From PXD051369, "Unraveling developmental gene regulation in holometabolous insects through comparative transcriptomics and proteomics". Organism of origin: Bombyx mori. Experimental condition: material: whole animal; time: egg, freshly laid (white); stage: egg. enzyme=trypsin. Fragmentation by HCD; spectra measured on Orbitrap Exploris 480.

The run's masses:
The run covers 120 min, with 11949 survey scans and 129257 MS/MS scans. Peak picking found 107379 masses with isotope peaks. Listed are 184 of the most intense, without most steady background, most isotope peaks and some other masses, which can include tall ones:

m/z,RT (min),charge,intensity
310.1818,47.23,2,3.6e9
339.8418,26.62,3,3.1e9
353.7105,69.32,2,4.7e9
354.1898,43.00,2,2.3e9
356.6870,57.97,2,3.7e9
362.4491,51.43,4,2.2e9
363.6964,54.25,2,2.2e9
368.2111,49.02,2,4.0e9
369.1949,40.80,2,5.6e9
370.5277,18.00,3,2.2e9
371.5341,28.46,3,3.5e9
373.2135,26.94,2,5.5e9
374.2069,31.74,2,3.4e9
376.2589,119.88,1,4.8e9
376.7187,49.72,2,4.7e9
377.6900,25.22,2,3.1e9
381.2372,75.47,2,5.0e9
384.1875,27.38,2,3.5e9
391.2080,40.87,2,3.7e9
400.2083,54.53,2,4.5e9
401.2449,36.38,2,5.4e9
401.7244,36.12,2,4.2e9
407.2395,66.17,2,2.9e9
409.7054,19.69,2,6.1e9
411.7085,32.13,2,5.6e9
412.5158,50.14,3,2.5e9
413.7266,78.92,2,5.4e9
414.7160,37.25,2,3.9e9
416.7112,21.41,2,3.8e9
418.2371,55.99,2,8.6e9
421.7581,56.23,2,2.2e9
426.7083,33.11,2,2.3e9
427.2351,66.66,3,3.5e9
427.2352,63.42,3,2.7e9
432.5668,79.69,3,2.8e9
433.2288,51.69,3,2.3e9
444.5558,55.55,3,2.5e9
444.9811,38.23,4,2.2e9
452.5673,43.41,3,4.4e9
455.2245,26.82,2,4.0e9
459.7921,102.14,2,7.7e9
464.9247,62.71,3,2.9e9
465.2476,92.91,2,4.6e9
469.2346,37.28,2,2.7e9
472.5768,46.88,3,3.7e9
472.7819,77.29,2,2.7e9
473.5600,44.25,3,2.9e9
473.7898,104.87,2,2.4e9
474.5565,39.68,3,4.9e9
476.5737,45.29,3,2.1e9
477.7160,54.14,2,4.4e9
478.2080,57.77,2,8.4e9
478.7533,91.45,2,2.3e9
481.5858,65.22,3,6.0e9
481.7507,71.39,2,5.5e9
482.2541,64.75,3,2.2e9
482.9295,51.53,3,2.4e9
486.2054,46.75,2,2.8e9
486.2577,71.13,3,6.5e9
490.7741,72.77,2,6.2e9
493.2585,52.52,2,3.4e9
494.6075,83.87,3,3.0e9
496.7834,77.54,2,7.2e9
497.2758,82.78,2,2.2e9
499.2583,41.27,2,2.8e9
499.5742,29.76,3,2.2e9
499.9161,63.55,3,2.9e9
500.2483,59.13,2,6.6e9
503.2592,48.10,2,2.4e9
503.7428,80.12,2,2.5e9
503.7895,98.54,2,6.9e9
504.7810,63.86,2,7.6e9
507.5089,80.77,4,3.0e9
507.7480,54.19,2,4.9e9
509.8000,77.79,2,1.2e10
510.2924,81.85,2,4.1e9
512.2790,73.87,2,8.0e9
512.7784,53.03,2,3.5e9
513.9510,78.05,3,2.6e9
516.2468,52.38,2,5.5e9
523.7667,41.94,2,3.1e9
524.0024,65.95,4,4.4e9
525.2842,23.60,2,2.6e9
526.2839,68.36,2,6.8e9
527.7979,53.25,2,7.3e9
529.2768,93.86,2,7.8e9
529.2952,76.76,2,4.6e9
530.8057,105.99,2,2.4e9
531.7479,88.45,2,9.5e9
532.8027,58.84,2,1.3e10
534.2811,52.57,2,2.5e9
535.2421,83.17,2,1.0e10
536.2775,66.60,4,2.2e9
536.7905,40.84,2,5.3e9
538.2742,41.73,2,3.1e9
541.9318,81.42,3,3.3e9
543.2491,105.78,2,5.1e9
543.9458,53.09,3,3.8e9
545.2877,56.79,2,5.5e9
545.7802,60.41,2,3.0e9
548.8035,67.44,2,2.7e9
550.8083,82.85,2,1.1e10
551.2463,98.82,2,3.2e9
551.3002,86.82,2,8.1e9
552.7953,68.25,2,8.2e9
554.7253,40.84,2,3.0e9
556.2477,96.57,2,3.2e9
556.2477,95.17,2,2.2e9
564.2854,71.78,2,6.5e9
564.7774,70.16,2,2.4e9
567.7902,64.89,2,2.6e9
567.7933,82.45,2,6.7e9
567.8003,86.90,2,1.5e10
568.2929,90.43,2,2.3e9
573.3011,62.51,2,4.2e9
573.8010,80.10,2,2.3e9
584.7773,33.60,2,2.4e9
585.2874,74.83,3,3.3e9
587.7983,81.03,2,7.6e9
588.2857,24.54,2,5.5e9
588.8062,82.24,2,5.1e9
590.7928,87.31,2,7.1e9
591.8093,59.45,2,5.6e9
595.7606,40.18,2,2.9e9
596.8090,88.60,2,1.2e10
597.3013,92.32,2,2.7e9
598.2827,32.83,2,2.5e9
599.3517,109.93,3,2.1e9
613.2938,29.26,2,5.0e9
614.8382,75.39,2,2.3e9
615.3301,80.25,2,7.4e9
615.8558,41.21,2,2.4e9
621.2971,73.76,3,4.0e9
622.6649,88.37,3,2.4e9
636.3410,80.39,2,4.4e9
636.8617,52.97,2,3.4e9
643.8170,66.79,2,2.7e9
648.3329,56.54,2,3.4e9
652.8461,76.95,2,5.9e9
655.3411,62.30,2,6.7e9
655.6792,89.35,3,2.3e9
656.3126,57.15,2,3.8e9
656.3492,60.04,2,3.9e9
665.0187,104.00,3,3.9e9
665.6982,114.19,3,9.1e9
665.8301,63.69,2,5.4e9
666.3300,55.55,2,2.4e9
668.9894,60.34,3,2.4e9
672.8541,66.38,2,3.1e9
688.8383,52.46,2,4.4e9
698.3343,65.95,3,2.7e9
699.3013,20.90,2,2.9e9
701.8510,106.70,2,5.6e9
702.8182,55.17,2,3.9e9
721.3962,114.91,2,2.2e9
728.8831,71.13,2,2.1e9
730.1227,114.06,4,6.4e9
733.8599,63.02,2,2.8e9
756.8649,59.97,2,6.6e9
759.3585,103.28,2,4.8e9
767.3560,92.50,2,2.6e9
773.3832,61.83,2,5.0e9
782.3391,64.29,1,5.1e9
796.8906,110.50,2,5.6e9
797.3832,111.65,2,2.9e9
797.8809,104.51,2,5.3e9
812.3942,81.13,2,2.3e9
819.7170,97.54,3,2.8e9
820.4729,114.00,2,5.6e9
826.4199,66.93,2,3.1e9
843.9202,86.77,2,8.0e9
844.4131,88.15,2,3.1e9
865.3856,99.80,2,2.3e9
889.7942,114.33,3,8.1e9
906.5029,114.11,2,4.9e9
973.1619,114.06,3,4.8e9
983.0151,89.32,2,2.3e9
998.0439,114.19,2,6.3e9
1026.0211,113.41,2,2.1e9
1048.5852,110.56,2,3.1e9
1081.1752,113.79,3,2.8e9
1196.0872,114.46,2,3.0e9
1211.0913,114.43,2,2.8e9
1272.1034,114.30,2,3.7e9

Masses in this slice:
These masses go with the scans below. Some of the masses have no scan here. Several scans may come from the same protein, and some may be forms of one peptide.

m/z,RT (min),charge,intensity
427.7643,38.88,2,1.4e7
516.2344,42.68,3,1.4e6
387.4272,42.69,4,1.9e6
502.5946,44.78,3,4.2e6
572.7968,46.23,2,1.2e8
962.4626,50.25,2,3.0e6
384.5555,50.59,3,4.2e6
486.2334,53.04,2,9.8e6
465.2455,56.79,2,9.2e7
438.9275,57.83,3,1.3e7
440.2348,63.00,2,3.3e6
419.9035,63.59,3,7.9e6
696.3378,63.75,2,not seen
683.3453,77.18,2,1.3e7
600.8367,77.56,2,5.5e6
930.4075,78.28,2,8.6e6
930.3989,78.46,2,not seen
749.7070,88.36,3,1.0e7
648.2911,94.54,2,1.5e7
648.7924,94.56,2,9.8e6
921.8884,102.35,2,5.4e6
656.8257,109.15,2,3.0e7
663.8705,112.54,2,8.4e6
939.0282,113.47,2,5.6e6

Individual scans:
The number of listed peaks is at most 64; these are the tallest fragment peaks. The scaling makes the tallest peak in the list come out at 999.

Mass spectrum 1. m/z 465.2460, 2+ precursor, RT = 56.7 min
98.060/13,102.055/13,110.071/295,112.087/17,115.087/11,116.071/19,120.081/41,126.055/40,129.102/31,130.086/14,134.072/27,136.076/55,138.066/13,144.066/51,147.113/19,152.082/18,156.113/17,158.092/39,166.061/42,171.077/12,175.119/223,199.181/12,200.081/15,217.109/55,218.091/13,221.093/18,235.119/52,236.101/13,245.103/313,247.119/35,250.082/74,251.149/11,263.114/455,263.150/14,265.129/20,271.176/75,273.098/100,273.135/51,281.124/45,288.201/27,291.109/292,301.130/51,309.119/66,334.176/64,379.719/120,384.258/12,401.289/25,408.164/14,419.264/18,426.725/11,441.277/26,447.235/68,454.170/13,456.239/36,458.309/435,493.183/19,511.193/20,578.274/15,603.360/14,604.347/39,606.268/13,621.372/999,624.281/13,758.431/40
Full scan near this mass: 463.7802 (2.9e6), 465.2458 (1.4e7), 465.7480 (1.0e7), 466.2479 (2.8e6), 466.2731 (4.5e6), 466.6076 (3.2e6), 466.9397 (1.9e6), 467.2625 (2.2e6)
Possible identities:
1) PQDMGILR (0.60)
Assigned peaks: R-NH3 immonium at 112.087, y1-NH3 at 158.092, y1 at 175.119, y2-NH3 at 271.176, y2 at 288.201, y3-NH3 at 384.258, y3 at 401.289, y4-NH3 at 441.277, b4-H2O at 454.170, p-H2O 2+ at 456.239, y4 at 458.309, b5-H2O at 511.193, b6-H2O at 624.281

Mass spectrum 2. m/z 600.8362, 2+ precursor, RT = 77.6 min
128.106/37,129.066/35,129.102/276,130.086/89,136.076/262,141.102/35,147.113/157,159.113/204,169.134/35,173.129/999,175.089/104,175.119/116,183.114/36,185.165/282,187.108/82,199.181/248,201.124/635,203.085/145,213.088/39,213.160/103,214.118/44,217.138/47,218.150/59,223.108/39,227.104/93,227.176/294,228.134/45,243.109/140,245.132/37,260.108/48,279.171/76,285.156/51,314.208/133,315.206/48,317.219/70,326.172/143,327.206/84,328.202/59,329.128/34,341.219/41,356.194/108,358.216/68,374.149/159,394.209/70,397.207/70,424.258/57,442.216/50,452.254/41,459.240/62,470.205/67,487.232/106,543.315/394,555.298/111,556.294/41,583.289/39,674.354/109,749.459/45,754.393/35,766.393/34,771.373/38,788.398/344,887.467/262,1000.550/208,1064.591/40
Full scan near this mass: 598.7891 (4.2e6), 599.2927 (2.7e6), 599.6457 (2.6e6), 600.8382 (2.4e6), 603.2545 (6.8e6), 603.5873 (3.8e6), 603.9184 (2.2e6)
Possible identities:
1) TVIVNMPEVAK (0.99)
From: Eukaryotic translation initiation factor 5 (733088, Q0ZB74)
Assigned peaks: y1-H2O at 129.102, y1-NH3 at 130.086, y1 at 147.113, a2 at 173.129, b2-H2O at 183.114, int VI-CO at 185.165, b2 at 201.124, int VI at 213.160, int VN at 214.118, y2 at 218.150, int PE at 227.104, b3 at 314.208, y3 at 317.219, int PEV at 326.172, int IVN at 327.206, int PEVA at 397.207, int VNMP at 442.216, y5 at 543.315, y6 at 674.354, y7-NH3 at 771.373, y7 at 788.398, y8 at 887.467, y9 at 1000.550

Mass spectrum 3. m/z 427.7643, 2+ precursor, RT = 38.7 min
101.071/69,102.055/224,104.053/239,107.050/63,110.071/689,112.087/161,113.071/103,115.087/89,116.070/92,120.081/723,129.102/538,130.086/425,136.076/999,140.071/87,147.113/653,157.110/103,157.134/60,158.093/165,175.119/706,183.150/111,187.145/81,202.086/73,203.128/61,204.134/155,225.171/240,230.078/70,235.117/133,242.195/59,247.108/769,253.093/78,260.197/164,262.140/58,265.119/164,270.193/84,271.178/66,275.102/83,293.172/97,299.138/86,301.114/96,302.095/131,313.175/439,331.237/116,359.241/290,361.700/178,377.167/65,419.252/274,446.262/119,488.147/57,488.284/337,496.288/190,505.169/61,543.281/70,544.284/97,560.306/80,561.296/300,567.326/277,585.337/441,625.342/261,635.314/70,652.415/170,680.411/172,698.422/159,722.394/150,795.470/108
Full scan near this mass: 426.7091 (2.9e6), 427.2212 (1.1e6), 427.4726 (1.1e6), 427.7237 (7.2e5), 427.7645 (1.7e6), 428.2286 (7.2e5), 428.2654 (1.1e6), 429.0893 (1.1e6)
Possible identities:
1) RIPEALR (0.99)
From: Chemosensory protein 8 (692620, Q3LB97)
Assigned peaks: E immonium at 102.055, R-NH3 immonium at 112.087, y1-H2O at 157.110, y1-NH3 at 158.093, y1 at 175.119, a2 at 242.195, b2 at 270.193, y2-NH3 at 271.178, y5 2+ at 293.172, y3 at 359.241, p-NH3 2+ at 419.252, y4 at 488.284, b4 at 496.288, b5 at 567.326, y5 at 585.337, a6 at 652.415, b6 at 680.411, y6 at 698.422

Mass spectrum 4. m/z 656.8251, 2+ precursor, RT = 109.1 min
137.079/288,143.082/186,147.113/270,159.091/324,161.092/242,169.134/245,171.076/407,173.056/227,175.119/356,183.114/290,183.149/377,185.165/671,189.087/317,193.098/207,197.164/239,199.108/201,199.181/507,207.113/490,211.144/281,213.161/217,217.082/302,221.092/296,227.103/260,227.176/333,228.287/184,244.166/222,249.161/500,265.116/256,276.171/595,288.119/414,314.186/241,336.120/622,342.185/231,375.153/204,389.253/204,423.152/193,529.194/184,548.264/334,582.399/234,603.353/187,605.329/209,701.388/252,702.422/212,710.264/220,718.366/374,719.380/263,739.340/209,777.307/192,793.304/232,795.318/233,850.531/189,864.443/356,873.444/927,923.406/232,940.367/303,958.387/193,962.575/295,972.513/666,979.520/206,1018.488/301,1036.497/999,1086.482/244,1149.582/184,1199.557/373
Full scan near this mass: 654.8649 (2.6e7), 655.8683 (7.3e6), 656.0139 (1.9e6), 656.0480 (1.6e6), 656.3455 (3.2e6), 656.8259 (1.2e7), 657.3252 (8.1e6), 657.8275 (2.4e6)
Possible identities: unassigned

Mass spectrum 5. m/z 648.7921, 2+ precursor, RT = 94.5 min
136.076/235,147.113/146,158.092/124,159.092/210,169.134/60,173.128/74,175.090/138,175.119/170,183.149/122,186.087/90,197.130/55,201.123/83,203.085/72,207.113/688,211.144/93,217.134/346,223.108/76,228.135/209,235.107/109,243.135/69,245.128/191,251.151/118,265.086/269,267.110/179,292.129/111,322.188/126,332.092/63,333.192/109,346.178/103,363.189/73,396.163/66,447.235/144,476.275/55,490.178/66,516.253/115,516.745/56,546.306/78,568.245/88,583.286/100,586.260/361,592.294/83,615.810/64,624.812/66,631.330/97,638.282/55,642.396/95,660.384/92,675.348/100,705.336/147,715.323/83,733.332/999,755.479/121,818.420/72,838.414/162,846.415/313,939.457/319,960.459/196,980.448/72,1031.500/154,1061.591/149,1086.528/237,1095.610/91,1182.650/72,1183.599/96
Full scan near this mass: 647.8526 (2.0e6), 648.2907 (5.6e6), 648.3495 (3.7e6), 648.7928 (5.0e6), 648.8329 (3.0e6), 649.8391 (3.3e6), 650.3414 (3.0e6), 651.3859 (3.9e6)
Possible identities:
1) HEFTAFINAMD via the M+1 peak (0.99)
From: Chemosensory protein 8 (692620, Q3LB97)
Assigned peaks: y2 at 265.086, b2 at 267.110, b3-H2O at 396.163, b9 2+ at 516.253, b5 at 586.260, a6 at 705.336, b6-H2O at 715.323, b6 at 733.332, a7 at 818.420, b7 at 846.415, b8 at 960.459, b9 at 1031.500

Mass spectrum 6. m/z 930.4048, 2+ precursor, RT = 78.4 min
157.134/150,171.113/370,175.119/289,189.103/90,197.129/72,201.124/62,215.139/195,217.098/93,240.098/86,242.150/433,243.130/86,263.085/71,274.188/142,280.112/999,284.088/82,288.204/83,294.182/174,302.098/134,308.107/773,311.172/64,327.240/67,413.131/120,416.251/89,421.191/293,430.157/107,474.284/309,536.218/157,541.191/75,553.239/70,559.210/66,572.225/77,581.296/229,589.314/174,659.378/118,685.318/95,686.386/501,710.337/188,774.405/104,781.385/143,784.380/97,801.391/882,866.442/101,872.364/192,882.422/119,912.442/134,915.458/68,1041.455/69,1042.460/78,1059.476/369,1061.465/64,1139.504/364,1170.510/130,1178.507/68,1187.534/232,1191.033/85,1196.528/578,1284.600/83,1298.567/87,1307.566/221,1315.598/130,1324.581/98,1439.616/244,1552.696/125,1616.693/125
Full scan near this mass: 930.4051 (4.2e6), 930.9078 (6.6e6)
Possible identities:
1) C(cam)FLDQGPC(cam)TAEGTEFK (0.99)
From: Chemosensory protein 8 (692620, Q3LB97)
Assigned peaks: a2 at 280.112, y2 at 294.182, b2 at 308.107, b3 at 421.191, b4 at 536.218, y5 at 581.296, y6 at 710.337, y8 at 882.422, y9 at 1042.460, y10 at 1139.504, y11-H2O at 1178.507, y11 at 1196.528, y12-NH3 at 1307.566, y12 at 1324.581, y13 at 1439.616, y14 at 1552.696

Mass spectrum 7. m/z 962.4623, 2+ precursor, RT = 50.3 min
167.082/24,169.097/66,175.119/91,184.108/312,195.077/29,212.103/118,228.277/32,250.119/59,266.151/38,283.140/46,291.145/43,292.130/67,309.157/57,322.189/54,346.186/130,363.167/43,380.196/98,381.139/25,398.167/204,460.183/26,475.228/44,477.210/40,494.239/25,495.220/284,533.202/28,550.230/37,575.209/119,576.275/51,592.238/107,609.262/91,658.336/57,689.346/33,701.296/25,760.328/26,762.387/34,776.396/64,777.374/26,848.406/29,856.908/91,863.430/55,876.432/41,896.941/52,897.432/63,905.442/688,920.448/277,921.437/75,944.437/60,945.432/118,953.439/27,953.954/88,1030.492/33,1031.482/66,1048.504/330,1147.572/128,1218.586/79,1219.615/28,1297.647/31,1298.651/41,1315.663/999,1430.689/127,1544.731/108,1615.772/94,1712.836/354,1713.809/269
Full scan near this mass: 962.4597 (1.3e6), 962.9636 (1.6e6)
Possible identities:
1) NPPANDPAVQGSSLTEGNR (0.99)
From: Eukaryotic translation initiation factor 5 (733088, Q0ZB74)
Assigned peaks: int PA at 169.097, y1 at 175.119, a2 at 184.108, b2-NH3 at 195.077, b2 at 212.103, int PPA at 266.151, int PAN at 283.140, b3-H2O at 291.145, b3-NH3 at 292.130, b3 at 309.157, y3 at 346.186, b4-NH3 at 363.167, b4 at 380.196, int PAND at 398.167, y4 at 475.228, b5-NH3 at 477.210, b5 at 494.239, int PPAND at 495.220, y5 at 576.275, b6-NH3 at 592.238, b6 at 609.262, y13 2+ at 658.336, y6 at 689.346, b8-NH3 at 760.328, y7 at 776.396, y17-NH3 2+ at 848.406, y17 2+ at 856.908, y8 at 863.430, b9 at 876.432, y18-NH3 2+ at 896.941, y18 2+ at 905.442, y9 at 920.448, p-H2O 2+ at 953.439, p-NH3 2+ at 953.954, y10-H2O at 1030.492, y10-NH3 at 1031.482, y10 at 1048.504, y11 at 1147.572, y13-H2O at 1297.647, y13-NH3 at 1298.651, y13 at 1315.663, y14 at 1430.689, y15 at 1544.731, y16 at 1615.772, y17 at 1712.836

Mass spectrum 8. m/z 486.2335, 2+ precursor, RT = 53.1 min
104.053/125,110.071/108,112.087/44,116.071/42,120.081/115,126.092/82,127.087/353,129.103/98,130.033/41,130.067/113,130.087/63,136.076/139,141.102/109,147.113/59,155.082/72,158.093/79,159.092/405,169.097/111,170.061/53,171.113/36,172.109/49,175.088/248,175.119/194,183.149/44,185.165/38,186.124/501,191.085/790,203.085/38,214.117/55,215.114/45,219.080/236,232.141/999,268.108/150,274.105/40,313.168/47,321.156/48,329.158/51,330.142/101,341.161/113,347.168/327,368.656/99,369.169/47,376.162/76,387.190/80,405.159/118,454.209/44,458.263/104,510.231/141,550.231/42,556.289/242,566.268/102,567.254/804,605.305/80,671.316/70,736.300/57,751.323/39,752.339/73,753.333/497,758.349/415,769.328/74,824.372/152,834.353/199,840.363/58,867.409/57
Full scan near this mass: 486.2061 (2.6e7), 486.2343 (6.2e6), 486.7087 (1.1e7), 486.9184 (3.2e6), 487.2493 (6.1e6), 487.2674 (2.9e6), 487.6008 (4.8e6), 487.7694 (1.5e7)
Possible identities:
1) NVSDAFYR (0.98)
From: Eukaryotic translation initiation factor 5 (733088, Q0ZB74)
Assigned peaks: R-NH3 immonium at 112.087, F immonium at 120.081, Y immonium at 136.076, y1-NH3 at 158.093, y1 at 175.119, a2 at 186.124, b2 at 214.117, y2-NH3 at 321.156, y4 at 556.289, y5 at 671.316, y6 at 758.349

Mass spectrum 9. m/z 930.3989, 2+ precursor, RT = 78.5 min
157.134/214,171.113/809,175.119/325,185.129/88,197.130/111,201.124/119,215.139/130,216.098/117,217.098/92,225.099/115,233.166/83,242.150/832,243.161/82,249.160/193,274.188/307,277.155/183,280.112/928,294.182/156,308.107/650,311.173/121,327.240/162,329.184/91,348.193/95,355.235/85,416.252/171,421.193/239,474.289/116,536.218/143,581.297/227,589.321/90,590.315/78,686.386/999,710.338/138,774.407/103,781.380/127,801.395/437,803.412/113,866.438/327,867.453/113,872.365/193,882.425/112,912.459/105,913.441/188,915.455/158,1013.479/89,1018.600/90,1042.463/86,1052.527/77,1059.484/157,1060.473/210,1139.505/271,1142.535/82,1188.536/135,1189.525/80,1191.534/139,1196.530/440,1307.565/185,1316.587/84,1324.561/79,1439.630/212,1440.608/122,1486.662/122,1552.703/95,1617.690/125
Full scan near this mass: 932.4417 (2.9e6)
The same precursor as scan 6 and at about the same time. Shared peaks include that scan's y5, y6, y8, y9, y10, y11, y13 and y14.
Possible identities:
1) C(cam)FLDQGPC(cam)TAEGTEFK (0.99)
From: Chemosensory protein 8 (692620, Q3LB97)
Assigned peaks: y2-NH3 at 277.155, a2 at 280.112, y2 at 294.182, b2 at 308.107, b3 at 421.193, b4 at 536.218, y5 at 581.297, y6 at 710.338, y7 at 781.380, y8 at 882.425, y9 at 1042.463, y10 at 1139.505, y11 at 1196.530, y12-NH3 at 1307.565, y13 at 1439.630, y14 at 1552.703

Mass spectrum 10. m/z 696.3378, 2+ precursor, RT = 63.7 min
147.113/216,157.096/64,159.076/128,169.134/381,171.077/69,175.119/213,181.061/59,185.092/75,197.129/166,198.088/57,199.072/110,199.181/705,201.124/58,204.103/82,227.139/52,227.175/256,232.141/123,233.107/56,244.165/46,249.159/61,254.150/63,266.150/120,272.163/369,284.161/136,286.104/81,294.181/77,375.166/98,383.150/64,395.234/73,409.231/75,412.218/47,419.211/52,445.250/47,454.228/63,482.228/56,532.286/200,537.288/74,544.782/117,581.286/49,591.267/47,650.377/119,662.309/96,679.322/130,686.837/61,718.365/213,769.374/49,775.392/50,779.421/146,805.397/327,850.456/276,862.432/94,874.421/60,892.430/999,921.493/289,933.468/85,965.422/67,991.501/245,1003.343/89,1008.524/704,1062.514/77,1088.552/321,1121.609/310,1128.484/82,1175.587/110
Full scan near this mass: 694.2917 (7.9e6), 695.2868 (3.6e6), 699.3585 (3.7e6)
Possible identities:
1) ESSPVSSWSNVGR (0.90)
From: Lysosomal-associated transmembrane protein 4A (692592, A0A8R2GCJ5)
Assigned peaks: y1 at 175.119, b2-H2O at 199.072, y2 at 232.141, int SPV-H2O at 266.150, int SPV at 284.161, b3-H2O at 286.104, y4 at 445.250, b5-H2O at 482.228, y5 at 532.286, y10 2+ at 544.782, y6 at 718.365, y7 at 805.397, y8-H2O at 874.421, y8 at 892.430, y9 at 991.501, y10 at 1088.552, y11 at 1175.587
Probably mixed in: SAILSAAELQHPR (2+, m/z 696.88): b2 at 159.076, b3 at 272.163, y3 at 409.231, y4 at 537.288, y5 at 650.377, y6 at 779.421, y7 at 850.456, y8 at 921.493, y9 at 1008.524, y10 at 1121.609

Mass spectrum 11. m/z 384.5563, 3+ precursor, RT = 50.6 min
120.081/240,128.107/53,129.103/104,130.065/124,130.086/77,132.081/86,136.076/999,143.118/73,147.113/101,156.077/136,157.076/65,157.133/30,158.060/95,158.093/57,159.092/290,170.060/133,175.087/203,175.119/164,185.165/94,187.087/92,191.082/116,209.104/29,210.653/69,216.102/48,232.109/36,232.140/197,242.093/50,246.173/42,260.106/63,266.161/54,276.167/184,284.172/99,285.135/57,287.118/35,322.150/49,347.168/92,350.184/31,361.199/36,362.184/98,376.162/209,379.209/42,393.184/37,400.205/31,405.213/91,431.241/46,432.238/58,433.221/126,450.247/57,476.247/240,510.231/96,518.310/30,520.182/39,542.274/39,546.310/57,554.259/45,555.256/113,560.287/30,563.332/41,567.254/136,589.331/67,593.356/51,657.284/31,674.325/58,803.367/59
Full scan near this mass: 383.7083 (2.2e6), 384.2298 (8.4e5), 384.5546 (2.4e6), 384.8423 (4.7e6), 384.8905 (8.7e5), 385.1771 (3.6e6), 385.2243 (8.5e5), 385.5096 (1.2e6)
Possible identities:
1) QIHALIAETR (0.99)
From: Lysosomal-associated transmembrane protein 4A (692592, A0A8R2GCJ5)
Assigned peaks: y1-NH3 at 158.093, y1 at 175.119, y2 at 276.167, b3-H2O at 361.199, b3-NH3 at 362.184, b3 at 379.209, y3 at 405.213, b4-H2O at 432.238, b4-NH3 at 433.221, b4 at 450.247, y4 at 476.247, b5-NH3 at 546.310, b5 at 563.332, y5 at 589.331

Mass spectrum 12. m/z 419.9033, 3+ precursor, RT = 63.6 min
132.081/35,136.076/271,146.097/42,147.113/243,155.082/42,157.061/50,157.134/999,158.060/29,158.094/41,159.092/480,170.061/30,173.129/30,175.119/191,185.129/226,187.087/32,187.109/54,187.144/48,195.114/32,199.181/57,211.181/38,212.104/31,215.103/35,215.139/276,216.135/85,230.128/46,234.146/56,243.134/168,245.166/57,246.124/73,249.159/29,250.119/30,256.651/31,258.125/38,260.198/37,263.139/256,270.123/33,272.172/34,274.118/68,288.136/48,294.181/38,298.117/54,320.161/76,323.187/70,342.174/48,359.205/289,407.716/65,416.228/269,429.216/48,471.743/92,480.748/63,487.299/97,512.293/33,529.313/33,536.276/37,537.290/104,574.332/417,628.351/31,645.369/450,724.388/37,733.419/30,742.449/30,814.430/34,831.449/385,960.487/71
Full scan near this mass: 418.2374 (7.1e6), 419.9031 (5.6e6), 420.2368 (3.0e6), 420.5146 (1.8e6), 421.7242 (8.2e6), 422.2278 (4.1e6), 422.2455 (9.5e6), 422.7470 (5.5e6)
Possible identities:
1) AILEWASKPSR (0.99)
From: Eukaryotic translation initiation factor 5 (733088, Q0ZB74)
Assigned peaks: a2 at 157.134, y1-NH3 at 158.094, W immonium at 159.092, y1 at 175.119, b2 at 185.129, int LE-CO at 215.139, int SK at 216.135, int WA-CO at 230.128, int LE at 243.134, int WA at 258.125, y6 2+ at 323.187, y3-NH3 at 342.174, y3 at 359.205, y7-NH3 2+ at 407.716, y7 2+ at 416.228, int LEW at 429.216, y8-H2O 2+ at 471.743, y8 2+ at 480.748, y4 at 487.299, y9 2+ at 537.290, y5 at 574.332, y6 at 645.369, y7 at 831.449, y8 at 960.487

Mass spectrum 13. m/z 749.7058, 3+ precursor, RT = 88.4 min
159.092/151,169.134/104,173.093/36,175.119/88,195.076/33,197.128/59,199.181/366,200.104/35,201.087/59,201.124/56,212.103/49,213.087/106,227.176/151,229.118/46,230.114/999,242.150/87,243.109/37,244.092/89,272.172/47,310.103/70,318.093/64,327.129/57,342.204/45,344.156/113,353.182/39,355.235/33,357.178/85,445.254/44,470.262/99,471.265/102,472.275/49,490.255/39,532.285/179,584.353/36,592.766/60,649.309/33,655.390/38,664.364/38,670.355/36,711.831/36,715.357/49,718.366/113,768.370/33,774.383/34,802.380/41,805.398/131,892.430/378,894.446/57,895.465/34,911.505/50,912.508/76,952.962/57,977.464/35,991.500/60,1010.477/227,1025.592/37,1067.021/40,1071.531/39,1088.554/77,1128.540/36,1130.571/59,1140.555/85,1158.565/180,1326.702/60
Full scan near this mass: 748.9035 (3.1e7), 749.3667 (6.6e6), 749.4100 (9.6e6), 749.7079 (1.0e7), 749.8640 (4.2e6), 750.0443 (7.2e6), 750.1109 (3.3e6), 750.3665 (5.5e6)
Possible identities:
1) LLDELDRESSPVSSWSNVGR via the M+1 peak (0.99)
From: Lysosomal-associated transmembrane protein 4A (692592, A0A8R2GCJ5)
Assigned peaks: W immonium at 159.092, int PV-CO at 169.134, y1 at 175.119, int PV at 197.128, a2 at 199.181, int LD-CO at 201.124, b2 at 227.176, int LD at 229.118, b3 at 342.204, y4 at 445.254, y5 at 532.285, y6 at 718.366, y14 2+ at 774.383, y7 at 805.398, y8 at 892.430, y17 2+ at 952.962, y9 at 991.500, y18 2+ at 1010.477, y19 2+ at 1067.021, b9 at 1071.531, y10 at 1088.554, a10 at 1130.571, b10-H2O at 1140.555, b10 at 1158.565

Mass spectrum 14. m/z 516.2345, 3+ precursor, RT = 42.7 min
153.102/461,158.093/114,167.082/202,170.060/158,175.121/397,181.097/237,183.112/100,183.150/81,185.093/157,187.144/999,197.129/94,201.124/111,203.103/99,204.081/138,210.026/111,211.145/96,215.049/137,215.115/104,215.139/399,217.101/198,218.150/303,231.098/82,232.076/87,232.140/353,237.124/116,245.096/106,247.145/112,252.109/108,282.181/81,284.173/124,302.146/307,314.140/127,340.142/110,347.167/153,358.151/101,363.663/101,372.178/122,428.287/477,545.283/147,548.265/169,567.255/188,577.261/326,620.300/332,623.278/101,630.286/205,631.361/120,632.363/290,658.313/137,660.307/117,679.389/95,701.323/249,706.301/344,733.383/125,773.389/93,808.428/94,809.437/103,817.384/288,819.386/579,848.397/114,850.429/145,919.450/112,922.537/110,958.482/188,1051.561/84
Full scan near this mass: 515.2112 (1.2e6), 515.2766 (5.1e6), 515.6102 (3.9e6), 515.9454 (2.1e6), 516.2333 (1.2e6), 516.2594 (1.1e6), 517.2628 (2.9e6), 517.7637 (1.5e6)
Possible identities:
1) AC(cam)GYHGQLDFNHK (0.90)
From: Eukaryotic translation initiation factor 5 (733088, Q0ZB74)
Assigned peaks: a2 at 204.081, b2 at 232.076, y2 at 284.173, y4 at 545.283, y9 2+ at 548.265, y11 2+ at 658.313, y5 at 660.307, y6 at 773.389, y8 at 958.482

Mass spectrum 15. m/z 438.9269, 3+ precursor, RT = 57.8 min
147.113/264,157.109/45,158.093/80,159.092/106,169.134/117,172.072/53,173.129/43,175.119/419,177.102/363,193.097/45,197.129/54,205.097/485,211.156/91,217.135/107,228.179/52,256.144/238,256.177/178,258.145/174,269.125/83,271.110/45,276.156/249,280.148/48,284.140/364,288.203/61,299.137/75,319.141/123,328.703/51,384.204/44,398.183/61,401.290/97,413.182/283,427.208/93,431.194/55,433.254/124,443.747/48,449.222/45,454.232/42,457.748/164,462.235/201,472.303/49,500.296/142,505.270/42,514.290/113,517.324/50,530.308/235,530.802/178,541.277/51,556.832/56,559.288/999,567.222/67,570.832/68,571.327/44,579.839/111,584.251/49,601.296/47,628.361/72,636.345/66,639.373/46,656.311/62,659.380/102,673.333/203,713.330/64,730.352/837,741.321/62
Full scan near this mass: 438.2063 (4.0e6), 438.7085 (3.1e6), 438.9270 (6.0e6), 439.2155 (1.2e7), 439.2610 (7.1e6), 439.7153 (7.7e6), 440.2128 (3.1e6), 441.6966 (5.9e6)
Possible identities:
1) RVPFREELLR (0.99)
From: Lysosomal-associated transmembrane protein 4A (692592, A0A8R2GCJ5)
Assigned peaks: y1-H2O at 157.109, y1-NH3 at 158.093, y1 at 175.119, a2 at 228.179, b2 at 256.177, y2 at 288.203, b5 2+ at 328.703, y3 at 401.290, p-NH3 3+ at 433.254, b7 2+ at 457.748, a4 at 472.303, b4 at 500.296, b8 2+ at 514.290, y8 2+ at 530.308, b9 2+ at 570.832, y9-NH3 2+ at 571.327, y9 2+ at 579.839, b5-NH3 at 639.373, y5 at 659.380
Probably mixed in: FGNPWEK (2+, m/z 439.21): y1 at 147.113, b2 at 205.097, y2 at 276.156, b3 at 319.141, y3 at 462.235, y4 at 559.288, y5 at 673.333, y6 at 730.352

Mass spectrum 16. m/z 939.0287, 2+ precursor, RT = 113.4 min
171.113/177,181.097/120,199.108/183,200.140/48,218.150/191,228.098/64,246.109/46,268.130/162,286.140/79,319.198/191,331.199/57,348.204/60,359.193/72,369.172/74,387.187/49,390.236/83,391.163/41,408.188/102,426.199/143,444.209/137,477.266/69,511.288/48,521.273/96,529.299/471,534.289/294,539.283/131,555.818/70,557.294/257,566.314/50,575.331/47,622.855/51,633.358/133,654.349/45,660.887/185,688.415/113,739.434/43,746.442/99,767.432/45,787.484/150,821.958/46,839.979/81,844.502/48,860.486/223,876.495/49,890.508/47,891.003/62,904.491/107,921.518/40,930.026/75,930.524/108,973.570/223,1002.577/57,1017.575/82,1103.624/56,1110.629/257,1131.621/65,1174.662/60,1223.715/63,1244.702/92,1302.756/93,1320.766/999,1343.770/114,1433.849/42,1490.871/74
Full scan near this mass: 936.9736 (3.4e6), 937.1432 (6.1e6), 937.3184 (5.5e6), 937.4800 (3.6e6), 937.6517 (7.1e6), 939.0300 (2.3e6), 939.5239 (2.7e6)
Possible identities: no confident match

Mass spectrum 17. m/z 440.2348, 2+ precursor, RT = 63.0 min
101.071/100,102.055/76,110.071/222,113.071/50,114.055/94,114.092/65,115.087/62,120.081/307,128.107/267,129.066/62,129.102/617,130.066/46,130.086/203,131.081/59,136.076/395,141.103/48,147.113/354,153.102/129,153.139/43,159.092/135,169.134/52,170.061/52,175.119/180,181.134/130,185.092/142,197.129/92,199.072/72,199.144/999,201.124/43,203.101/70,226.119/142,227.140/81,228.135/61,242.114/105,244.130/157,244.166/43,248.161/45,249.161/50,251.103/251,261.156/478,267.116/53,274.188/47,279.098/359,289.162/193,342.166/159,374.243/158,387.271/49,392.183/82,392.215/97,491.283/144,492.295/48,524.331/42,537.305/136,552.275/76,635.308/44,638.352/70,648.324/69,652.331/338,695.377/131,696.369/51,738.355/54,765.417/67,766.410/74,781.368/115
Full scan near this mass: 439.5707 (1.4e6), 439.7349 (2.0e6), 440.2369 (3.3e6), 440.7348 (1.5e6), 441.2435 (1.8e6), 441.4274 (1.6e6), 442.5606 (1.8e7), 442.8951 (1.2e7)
Possible identities:
1) (ac)-AAGFVGSTK (0.90)
From: AMP deaminase (A0A8R2C5Z1)
Assigned peaks: b1 at 114.055, F immonium at 120.081, y1-H2O at 129.102, y1-NH3 at 130.086, y1 at 147.113, b2 at 185.092, b3 at 242.114, y2 at 248.161, y4 at 392.215, y5 at 491.283, y6 at 638.352, y7 at 695.377, y8 at 766.410

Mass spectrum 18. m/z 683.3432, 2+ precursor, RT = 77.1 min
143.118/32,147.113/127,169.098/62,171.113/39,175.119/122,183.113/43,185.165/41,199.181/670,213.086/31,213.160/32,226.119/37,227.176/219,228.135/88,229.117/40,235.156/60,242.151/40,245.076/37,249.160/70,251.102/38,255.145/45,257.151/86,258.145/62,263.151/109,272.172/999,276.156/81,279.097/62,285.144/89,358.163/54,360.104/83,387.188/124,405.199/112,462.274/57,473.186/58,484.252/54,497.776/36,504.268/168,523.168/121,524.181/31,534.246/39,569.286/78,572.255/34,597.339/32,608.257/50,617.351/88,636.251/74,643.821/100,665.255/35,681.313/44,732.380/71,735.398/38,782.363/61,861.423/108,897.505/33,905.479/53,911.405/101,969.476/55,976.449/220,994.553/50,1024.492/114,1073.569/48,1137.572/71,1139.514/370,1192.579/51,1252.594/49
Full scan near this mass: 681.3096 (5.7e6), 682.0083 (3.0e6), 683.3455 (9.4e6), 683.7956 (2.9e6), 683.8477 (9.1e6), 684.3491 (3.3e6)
Possible identities:
1) LLYDEDIVEEK (0.99)
From: Eukaryotic translation initiation factor 5 (733088, Q0ZB74)
Assigned peaks: y1 at 147.113, a2 at 199.181, b2 at 227.176, y2-H2O at 258.145, y2 at 276.156, int EDI at 358.163, int DED at 360.104, y3-H2O at 387.188, y3 at 405.199, int DEDI at 473.186, y4 at 504.268, int YDED at 523.168, y5 at 617.351, y6 at 732.380, y7 at 861.423, y8 at 976.449, y9 at 1139.514, y10 at 1252.594

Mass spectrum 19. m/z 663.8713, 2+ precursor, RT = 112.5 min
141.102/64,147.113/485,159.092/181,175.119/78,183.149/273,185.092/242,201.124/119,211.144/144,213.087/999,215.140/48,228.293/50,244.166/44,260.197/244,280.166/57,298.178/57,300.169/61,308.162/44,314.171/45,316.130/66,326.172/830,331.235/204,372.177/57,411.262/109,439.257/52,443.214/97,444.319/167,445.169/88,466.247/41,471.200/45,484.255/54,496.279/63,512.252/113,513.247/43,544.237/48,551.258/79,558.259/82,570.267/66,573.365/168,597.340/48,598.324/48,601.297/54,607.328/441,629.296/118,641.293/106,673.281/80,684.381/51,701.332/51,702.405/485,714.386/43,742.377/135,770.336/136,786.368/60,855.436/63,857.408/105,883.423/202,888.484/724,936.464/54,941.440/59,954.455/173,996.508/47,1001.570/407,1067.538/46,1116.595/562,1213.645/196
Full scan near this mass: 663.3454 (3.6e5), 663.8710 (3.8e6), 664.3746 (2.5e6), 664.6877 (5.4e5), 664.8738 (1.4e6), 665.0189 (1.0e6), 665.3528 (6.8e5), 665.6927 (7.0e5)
Possible identities:
1) LPDLWEELAIK (0.99)
From: Chemosensory protein 8 (692620, Q3LB97)
Assigned peaks: y1 at 147.113, W immonium at 159.092, a2 at 183.149, int PD-CO at 185.092, b2 at 211.144, int PD at 213.087, y2 at 260.197, a3 at 298.178, int LW at 300.169, b3-H2O at 308.162, int ELA at 314.171, int WE at 316.130, b3 at 326.172, y3 at 331.235, int EEL at 372.177, a4 at 411.262, b4 at 439.257, int EELA at 443.214, y4 at 444.319, int WEE at 445.169, int PDLW at 512.252, int DLWE at 544.237, int LWEE at 558.259, y5 at 573.365, y10-H2O 2+ at 598.324, y10 2+ at 607.328, int PDLWE at 641.293, y6 at 702.405, int PDLWEE at 770.336, b7 at 883.423, y7 at 888.484, b8 at 996.508, y8 at 1001.570, b9 at 1067.538, y9 at 1116.595, y10 at 1213.645

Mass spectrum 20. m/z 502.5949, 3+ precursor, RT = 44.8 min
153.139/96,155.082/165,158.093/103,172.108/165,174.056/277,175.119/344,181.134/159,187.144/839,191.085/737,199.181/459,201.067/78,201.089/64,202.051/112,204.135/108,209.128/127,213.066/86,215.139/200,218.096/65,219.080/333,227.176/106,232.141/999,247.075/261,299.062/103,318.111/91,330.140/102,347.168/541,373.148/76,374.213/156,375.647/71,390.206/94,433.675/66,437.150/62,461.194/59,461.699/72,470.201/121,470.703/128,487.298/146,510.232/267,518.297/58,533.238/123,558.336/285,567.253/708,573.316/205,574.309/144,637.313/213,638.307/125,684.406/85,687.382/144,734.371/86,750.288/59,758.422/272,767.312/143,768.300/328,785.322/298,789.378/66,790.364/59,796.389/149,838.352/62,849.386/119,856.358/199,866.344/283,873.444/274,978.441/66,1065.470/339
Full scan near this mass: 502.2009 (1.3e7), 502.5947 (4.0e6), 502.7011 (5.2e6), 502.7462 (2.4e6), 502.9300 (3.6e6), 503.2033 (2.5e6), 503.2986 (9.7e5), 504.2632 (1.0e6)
Possible identities:
1) IITLSEDSEKNEK (0.90)
From: Eukaryotic translation initiation factor 5 (733088, Q0ZB74)
Assigned peaks: a2 at 199.181, b2 at 227.176, y4 at 518.297, y9 2+ at 533.238, y6 at 734.371, y7 at 849.386, y8 at 978.441, y9 at 1065.470
Probably mixed in: MDAEAIAQR (2+, m/z 502.75): y1 at 175.119, b2 at 247.075, b3 at 318.111, y3 at 374.213, y4 at 487.298, y5 at 558.336, y6 at 687.382, y8 at 873.444

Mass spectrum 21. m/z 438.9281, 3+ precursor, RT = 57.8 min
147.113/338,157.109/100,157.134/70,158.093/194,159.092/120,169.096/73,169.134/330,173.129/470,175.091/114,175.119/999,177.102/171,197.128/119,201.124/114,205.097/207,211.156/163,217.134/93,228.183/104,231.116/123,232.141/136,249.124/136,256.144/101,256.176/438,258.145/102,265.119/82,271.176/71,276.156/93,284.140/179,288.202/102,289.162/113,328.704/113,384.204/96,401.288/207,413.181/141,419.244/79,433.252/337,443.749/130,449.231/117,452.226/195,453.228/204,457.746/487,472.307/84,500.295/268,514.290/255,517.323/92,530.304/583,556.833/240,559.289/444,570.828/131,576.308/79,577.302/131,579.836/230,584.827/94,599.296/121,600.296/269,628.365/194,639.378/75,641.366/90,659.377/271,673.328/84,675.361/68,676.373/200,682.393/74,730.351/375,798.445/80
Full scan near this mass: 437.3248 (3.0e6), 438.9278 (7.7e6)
The same precursor as scan 15 and at about the same time. The peaks in common include scan 15's b8 2+, b9 2+, y1, y2, y3, y5, y8 2+ and y9 2+.
Possible identities:
1) RVPFREELLR (0.99)
From: Lysosomal-associated transmembrane protein 4A (692592, A0A8R2GCJ5)
Assigned peaks: y1-H2O at 157.109, y1-NH3 at 158.093, int VP-CO at 169.134, y1 at 175.119, int VP at 197.128, a2 at 228.183, b2 at 256.176, y2-NH3 at 271.176, y2 at 288.202, b5 2+ at 328.704, y3 at 401.288, p-NH3 3+ at 433.252, b7-NH3 2+ at 449.231, b7 2+ at 457.746, a4 at 472.307, b4 at 500.295, b8 2+ at 514.290, y8 2+ at 530.304, b9 2+ at 570.828, y9 2+ at 579.836, b5-NH3 at 639.378, y5-H2O at 641.366, y5 at 659.377, y6-NH3 at 798.445

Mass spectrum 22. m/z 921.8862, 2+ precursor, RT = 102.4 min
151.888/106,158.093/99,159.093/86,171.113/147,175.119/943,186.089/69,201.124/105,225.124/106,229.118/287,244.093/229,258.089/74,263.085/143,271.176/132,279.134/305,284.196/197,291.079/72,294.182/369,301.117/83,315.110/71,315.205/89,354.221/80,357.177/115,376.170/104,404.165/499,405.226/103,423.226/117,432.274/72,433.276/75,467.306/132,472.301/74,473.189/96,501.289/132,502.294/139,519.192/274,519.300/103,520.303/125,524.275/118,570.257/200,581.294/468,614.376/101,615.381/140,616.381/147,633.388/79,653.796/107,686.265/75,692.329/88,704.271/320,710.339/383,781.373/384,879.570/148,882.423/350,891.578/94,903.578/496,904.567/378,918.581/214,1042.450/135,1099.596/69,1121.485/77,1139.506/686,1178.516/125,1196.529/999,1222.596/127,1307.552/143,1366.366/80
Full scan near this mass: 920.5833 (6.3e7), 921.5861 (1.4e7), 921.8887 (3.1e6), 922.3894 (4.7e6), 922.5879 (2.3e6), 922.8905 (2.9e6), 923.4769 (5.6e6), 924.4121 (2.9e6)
Against scan 9, this peptide measures about 17.03 Da lighter. Shared peaks include scan 9's y2, y5, y6, y7, y8, y9, y10 and y11. Shifted by that mass: scan 9's b2 to 291.079, b3 to 404.165, b4 to 519.192.
Possible identities:
1) C(pyrocam)FLDQGPC(cam)TAEGTEFK (0.75)
From: Chemosensory protein 8 (692620, Q3LB97), if the peptide is right
Assigned peaks: int QG-CO at 158.093, int QG at 186.089, int LD-CO at 201.124, int LD at 229.118, int DQ at 244.093, int PC(cam) at 258.089, a2 at 263.085, b2 at 291.079, y2 at 294.182, int DQG at 301.117, int LDQ at 357.177, a3 at 376.170, b3 at 404.165, y3 at 423.226, b4 at 519.192, y4 at 524.275, y10 2+ at 570.257, y5 at 581.294, y12-H2O 2+ at 653.796, b6-H2O at 686.265, y6-H2O at 692.329, b6 at 704.271, y6 at 710.339, y7 at 781.373, y8 at 882.423, y9 at 1042.450, y10-H2O at 1121.485, y10 at 1139.506, y11-H2O at 1178.516, y11 at 1196.529, y12-NH3 at 1307.552

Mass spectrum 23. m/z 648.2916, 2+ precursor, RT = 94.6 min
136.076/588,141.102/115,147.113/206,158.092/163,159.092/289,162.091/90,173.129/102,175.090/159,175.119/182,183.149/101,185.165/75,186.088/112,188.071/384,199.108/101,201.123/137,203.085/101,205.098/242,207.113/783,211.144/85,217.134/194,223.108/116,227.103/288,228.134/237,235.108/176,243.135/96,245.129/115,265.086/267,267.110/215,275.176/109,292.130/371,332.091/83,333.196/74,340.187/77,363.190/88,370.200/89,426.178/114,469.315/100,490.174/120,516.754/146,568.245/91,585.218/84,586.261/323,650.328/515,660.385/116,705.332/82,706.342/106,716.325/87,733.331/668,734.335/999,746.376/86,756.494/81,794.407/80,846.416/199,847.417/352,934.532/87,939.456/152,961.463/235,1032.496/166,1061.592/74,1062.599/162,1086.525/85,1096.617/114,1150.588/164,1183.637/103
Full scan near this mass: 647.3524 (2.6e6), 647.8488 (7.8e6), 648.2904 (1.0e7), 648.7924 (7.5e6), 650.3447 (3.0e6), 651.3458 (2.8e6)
Possible identities:
1) HEFTAFINAMD (0.90)
From: Chemosensory protein 8 (692620, Q3LB97)
Assigned peaks: y2 at 265.086, b2 at 267.110, b5 at 586.261, a6 at 705.332, b6 at 733.331, b7 at 846.416

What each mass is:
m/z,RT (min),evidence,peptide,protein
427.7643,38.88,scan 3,RIPEALR,Chemosensory protein 8 (Q3LB97)
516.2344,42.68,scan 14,AC(cam)GYHGQLDFNHK,Eukaryotic translation initiation factor 5 (Q0ZB74)
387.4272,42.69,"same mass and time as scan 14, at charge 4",AC(cam)GYHGQLDFNHK,Eukaryotic translation initiation factor 5 (Q0ZB74)
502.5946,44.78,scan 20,IITLSEDSEKNEK,Eukaryotic translation initiation factor 5 (Q0ZB74)
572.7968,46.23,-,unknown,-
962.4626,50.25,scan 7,NPPANDPAVQGSSLTEGNR,Eukaryotic translation initiation factor 5 (Q0ZB74)
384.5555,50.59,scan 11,QIHALIAETR,Lysosomal-associated transmembrane protein 4A (A0A8R2GCJ5)
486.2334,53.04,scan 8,NVSDAFYR,Eukaryotic translation initiation factor 5 (Q0ZB74)
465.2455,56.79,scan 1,PQDMGILR (uncertain),-
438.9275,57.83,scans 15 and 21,RVPFREELLR,Lysosomal-associated transmembrane protein 4A (A0A8R2GCJ5)
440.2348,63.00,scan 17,(ac)-AAGFVGSTK,AMP deaminase (A0A8R2C5Z1)
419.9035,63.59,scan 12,AILEWASKPSR,Eukaryotic translation initiation factor 5 (Q0ZB74)
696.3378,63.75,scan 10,ESSPVSSWSNVGR,Lysosomal-associated transmembrane protein 4A (A0A8R2GCJ5)
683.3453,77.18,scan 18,LLYDEDIVEEK,Eukaryotic translation initiation factor 5 (Q0ZB74)
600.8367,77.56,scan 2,TVIVNMPEVAK,Eukaryotic translation initiation factor 5 (Q0ZB74)
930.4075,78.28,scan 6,C(cam)FLDQGPC(cam)TAEGTEFK,Chemosensory protein 8 (Q3LB97)
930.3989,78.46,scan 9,C(cam)FLDQGPC(cam)TAEGTEFK,Chemosensory protein 8 (Q3LB97)
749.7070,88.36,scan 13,LLDELDRESSPVSSWSNVGR via the M+1 peak,Lysosomal-associated transmembrane protein 4A (A0A8R2GCJ5)
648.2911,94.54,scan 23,HEFTAFINAMD,Chemosensory protein 8 (Q3LB97)
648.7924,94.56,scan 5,HEFTAFINAMD via the M+1 peak,Chemosensory protein 8 (Q3LB97)
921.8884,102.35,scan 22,C(pyrocam)FLDQGPC(cam)TAEGTEFK (uncertain),"Chemosensory protein 8 (Q3LB97), if the peptide is right"
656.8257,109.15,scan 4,unknown,-
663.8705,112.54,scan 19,LPDLWEELAIK,Chemosensory protein 8 (Q3LB97)
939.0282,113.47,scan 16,unknown,-

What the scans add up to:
- Scans 2, 7, 8, 12, 14, 18 and 20: 7 peptides of Eukaryotic translation initiation factor 5 (733088, Q0ZB74). These scans cover residues 9-16, 35-45, 125-137, 145-163, 249-261 and 365-386 of its 463 residues.
- Scans 3, 5, 6, 9, 19 and 23: 4 peptides of Chemosensory protein 8 (692620, Q3LB97). These scans cover residues 47-62, 64-70, 95-105 and 114-124 of its 124 residues. Scan 22 may belong here too.
- Scans 10, 11, 13, 15 and 21: 4 peptides of Lysosomal-associated transmembrane protein 4A (692592, A0A8R2GCJ5). These scans cover residues 55-74 and 166-185 of its 323 residues.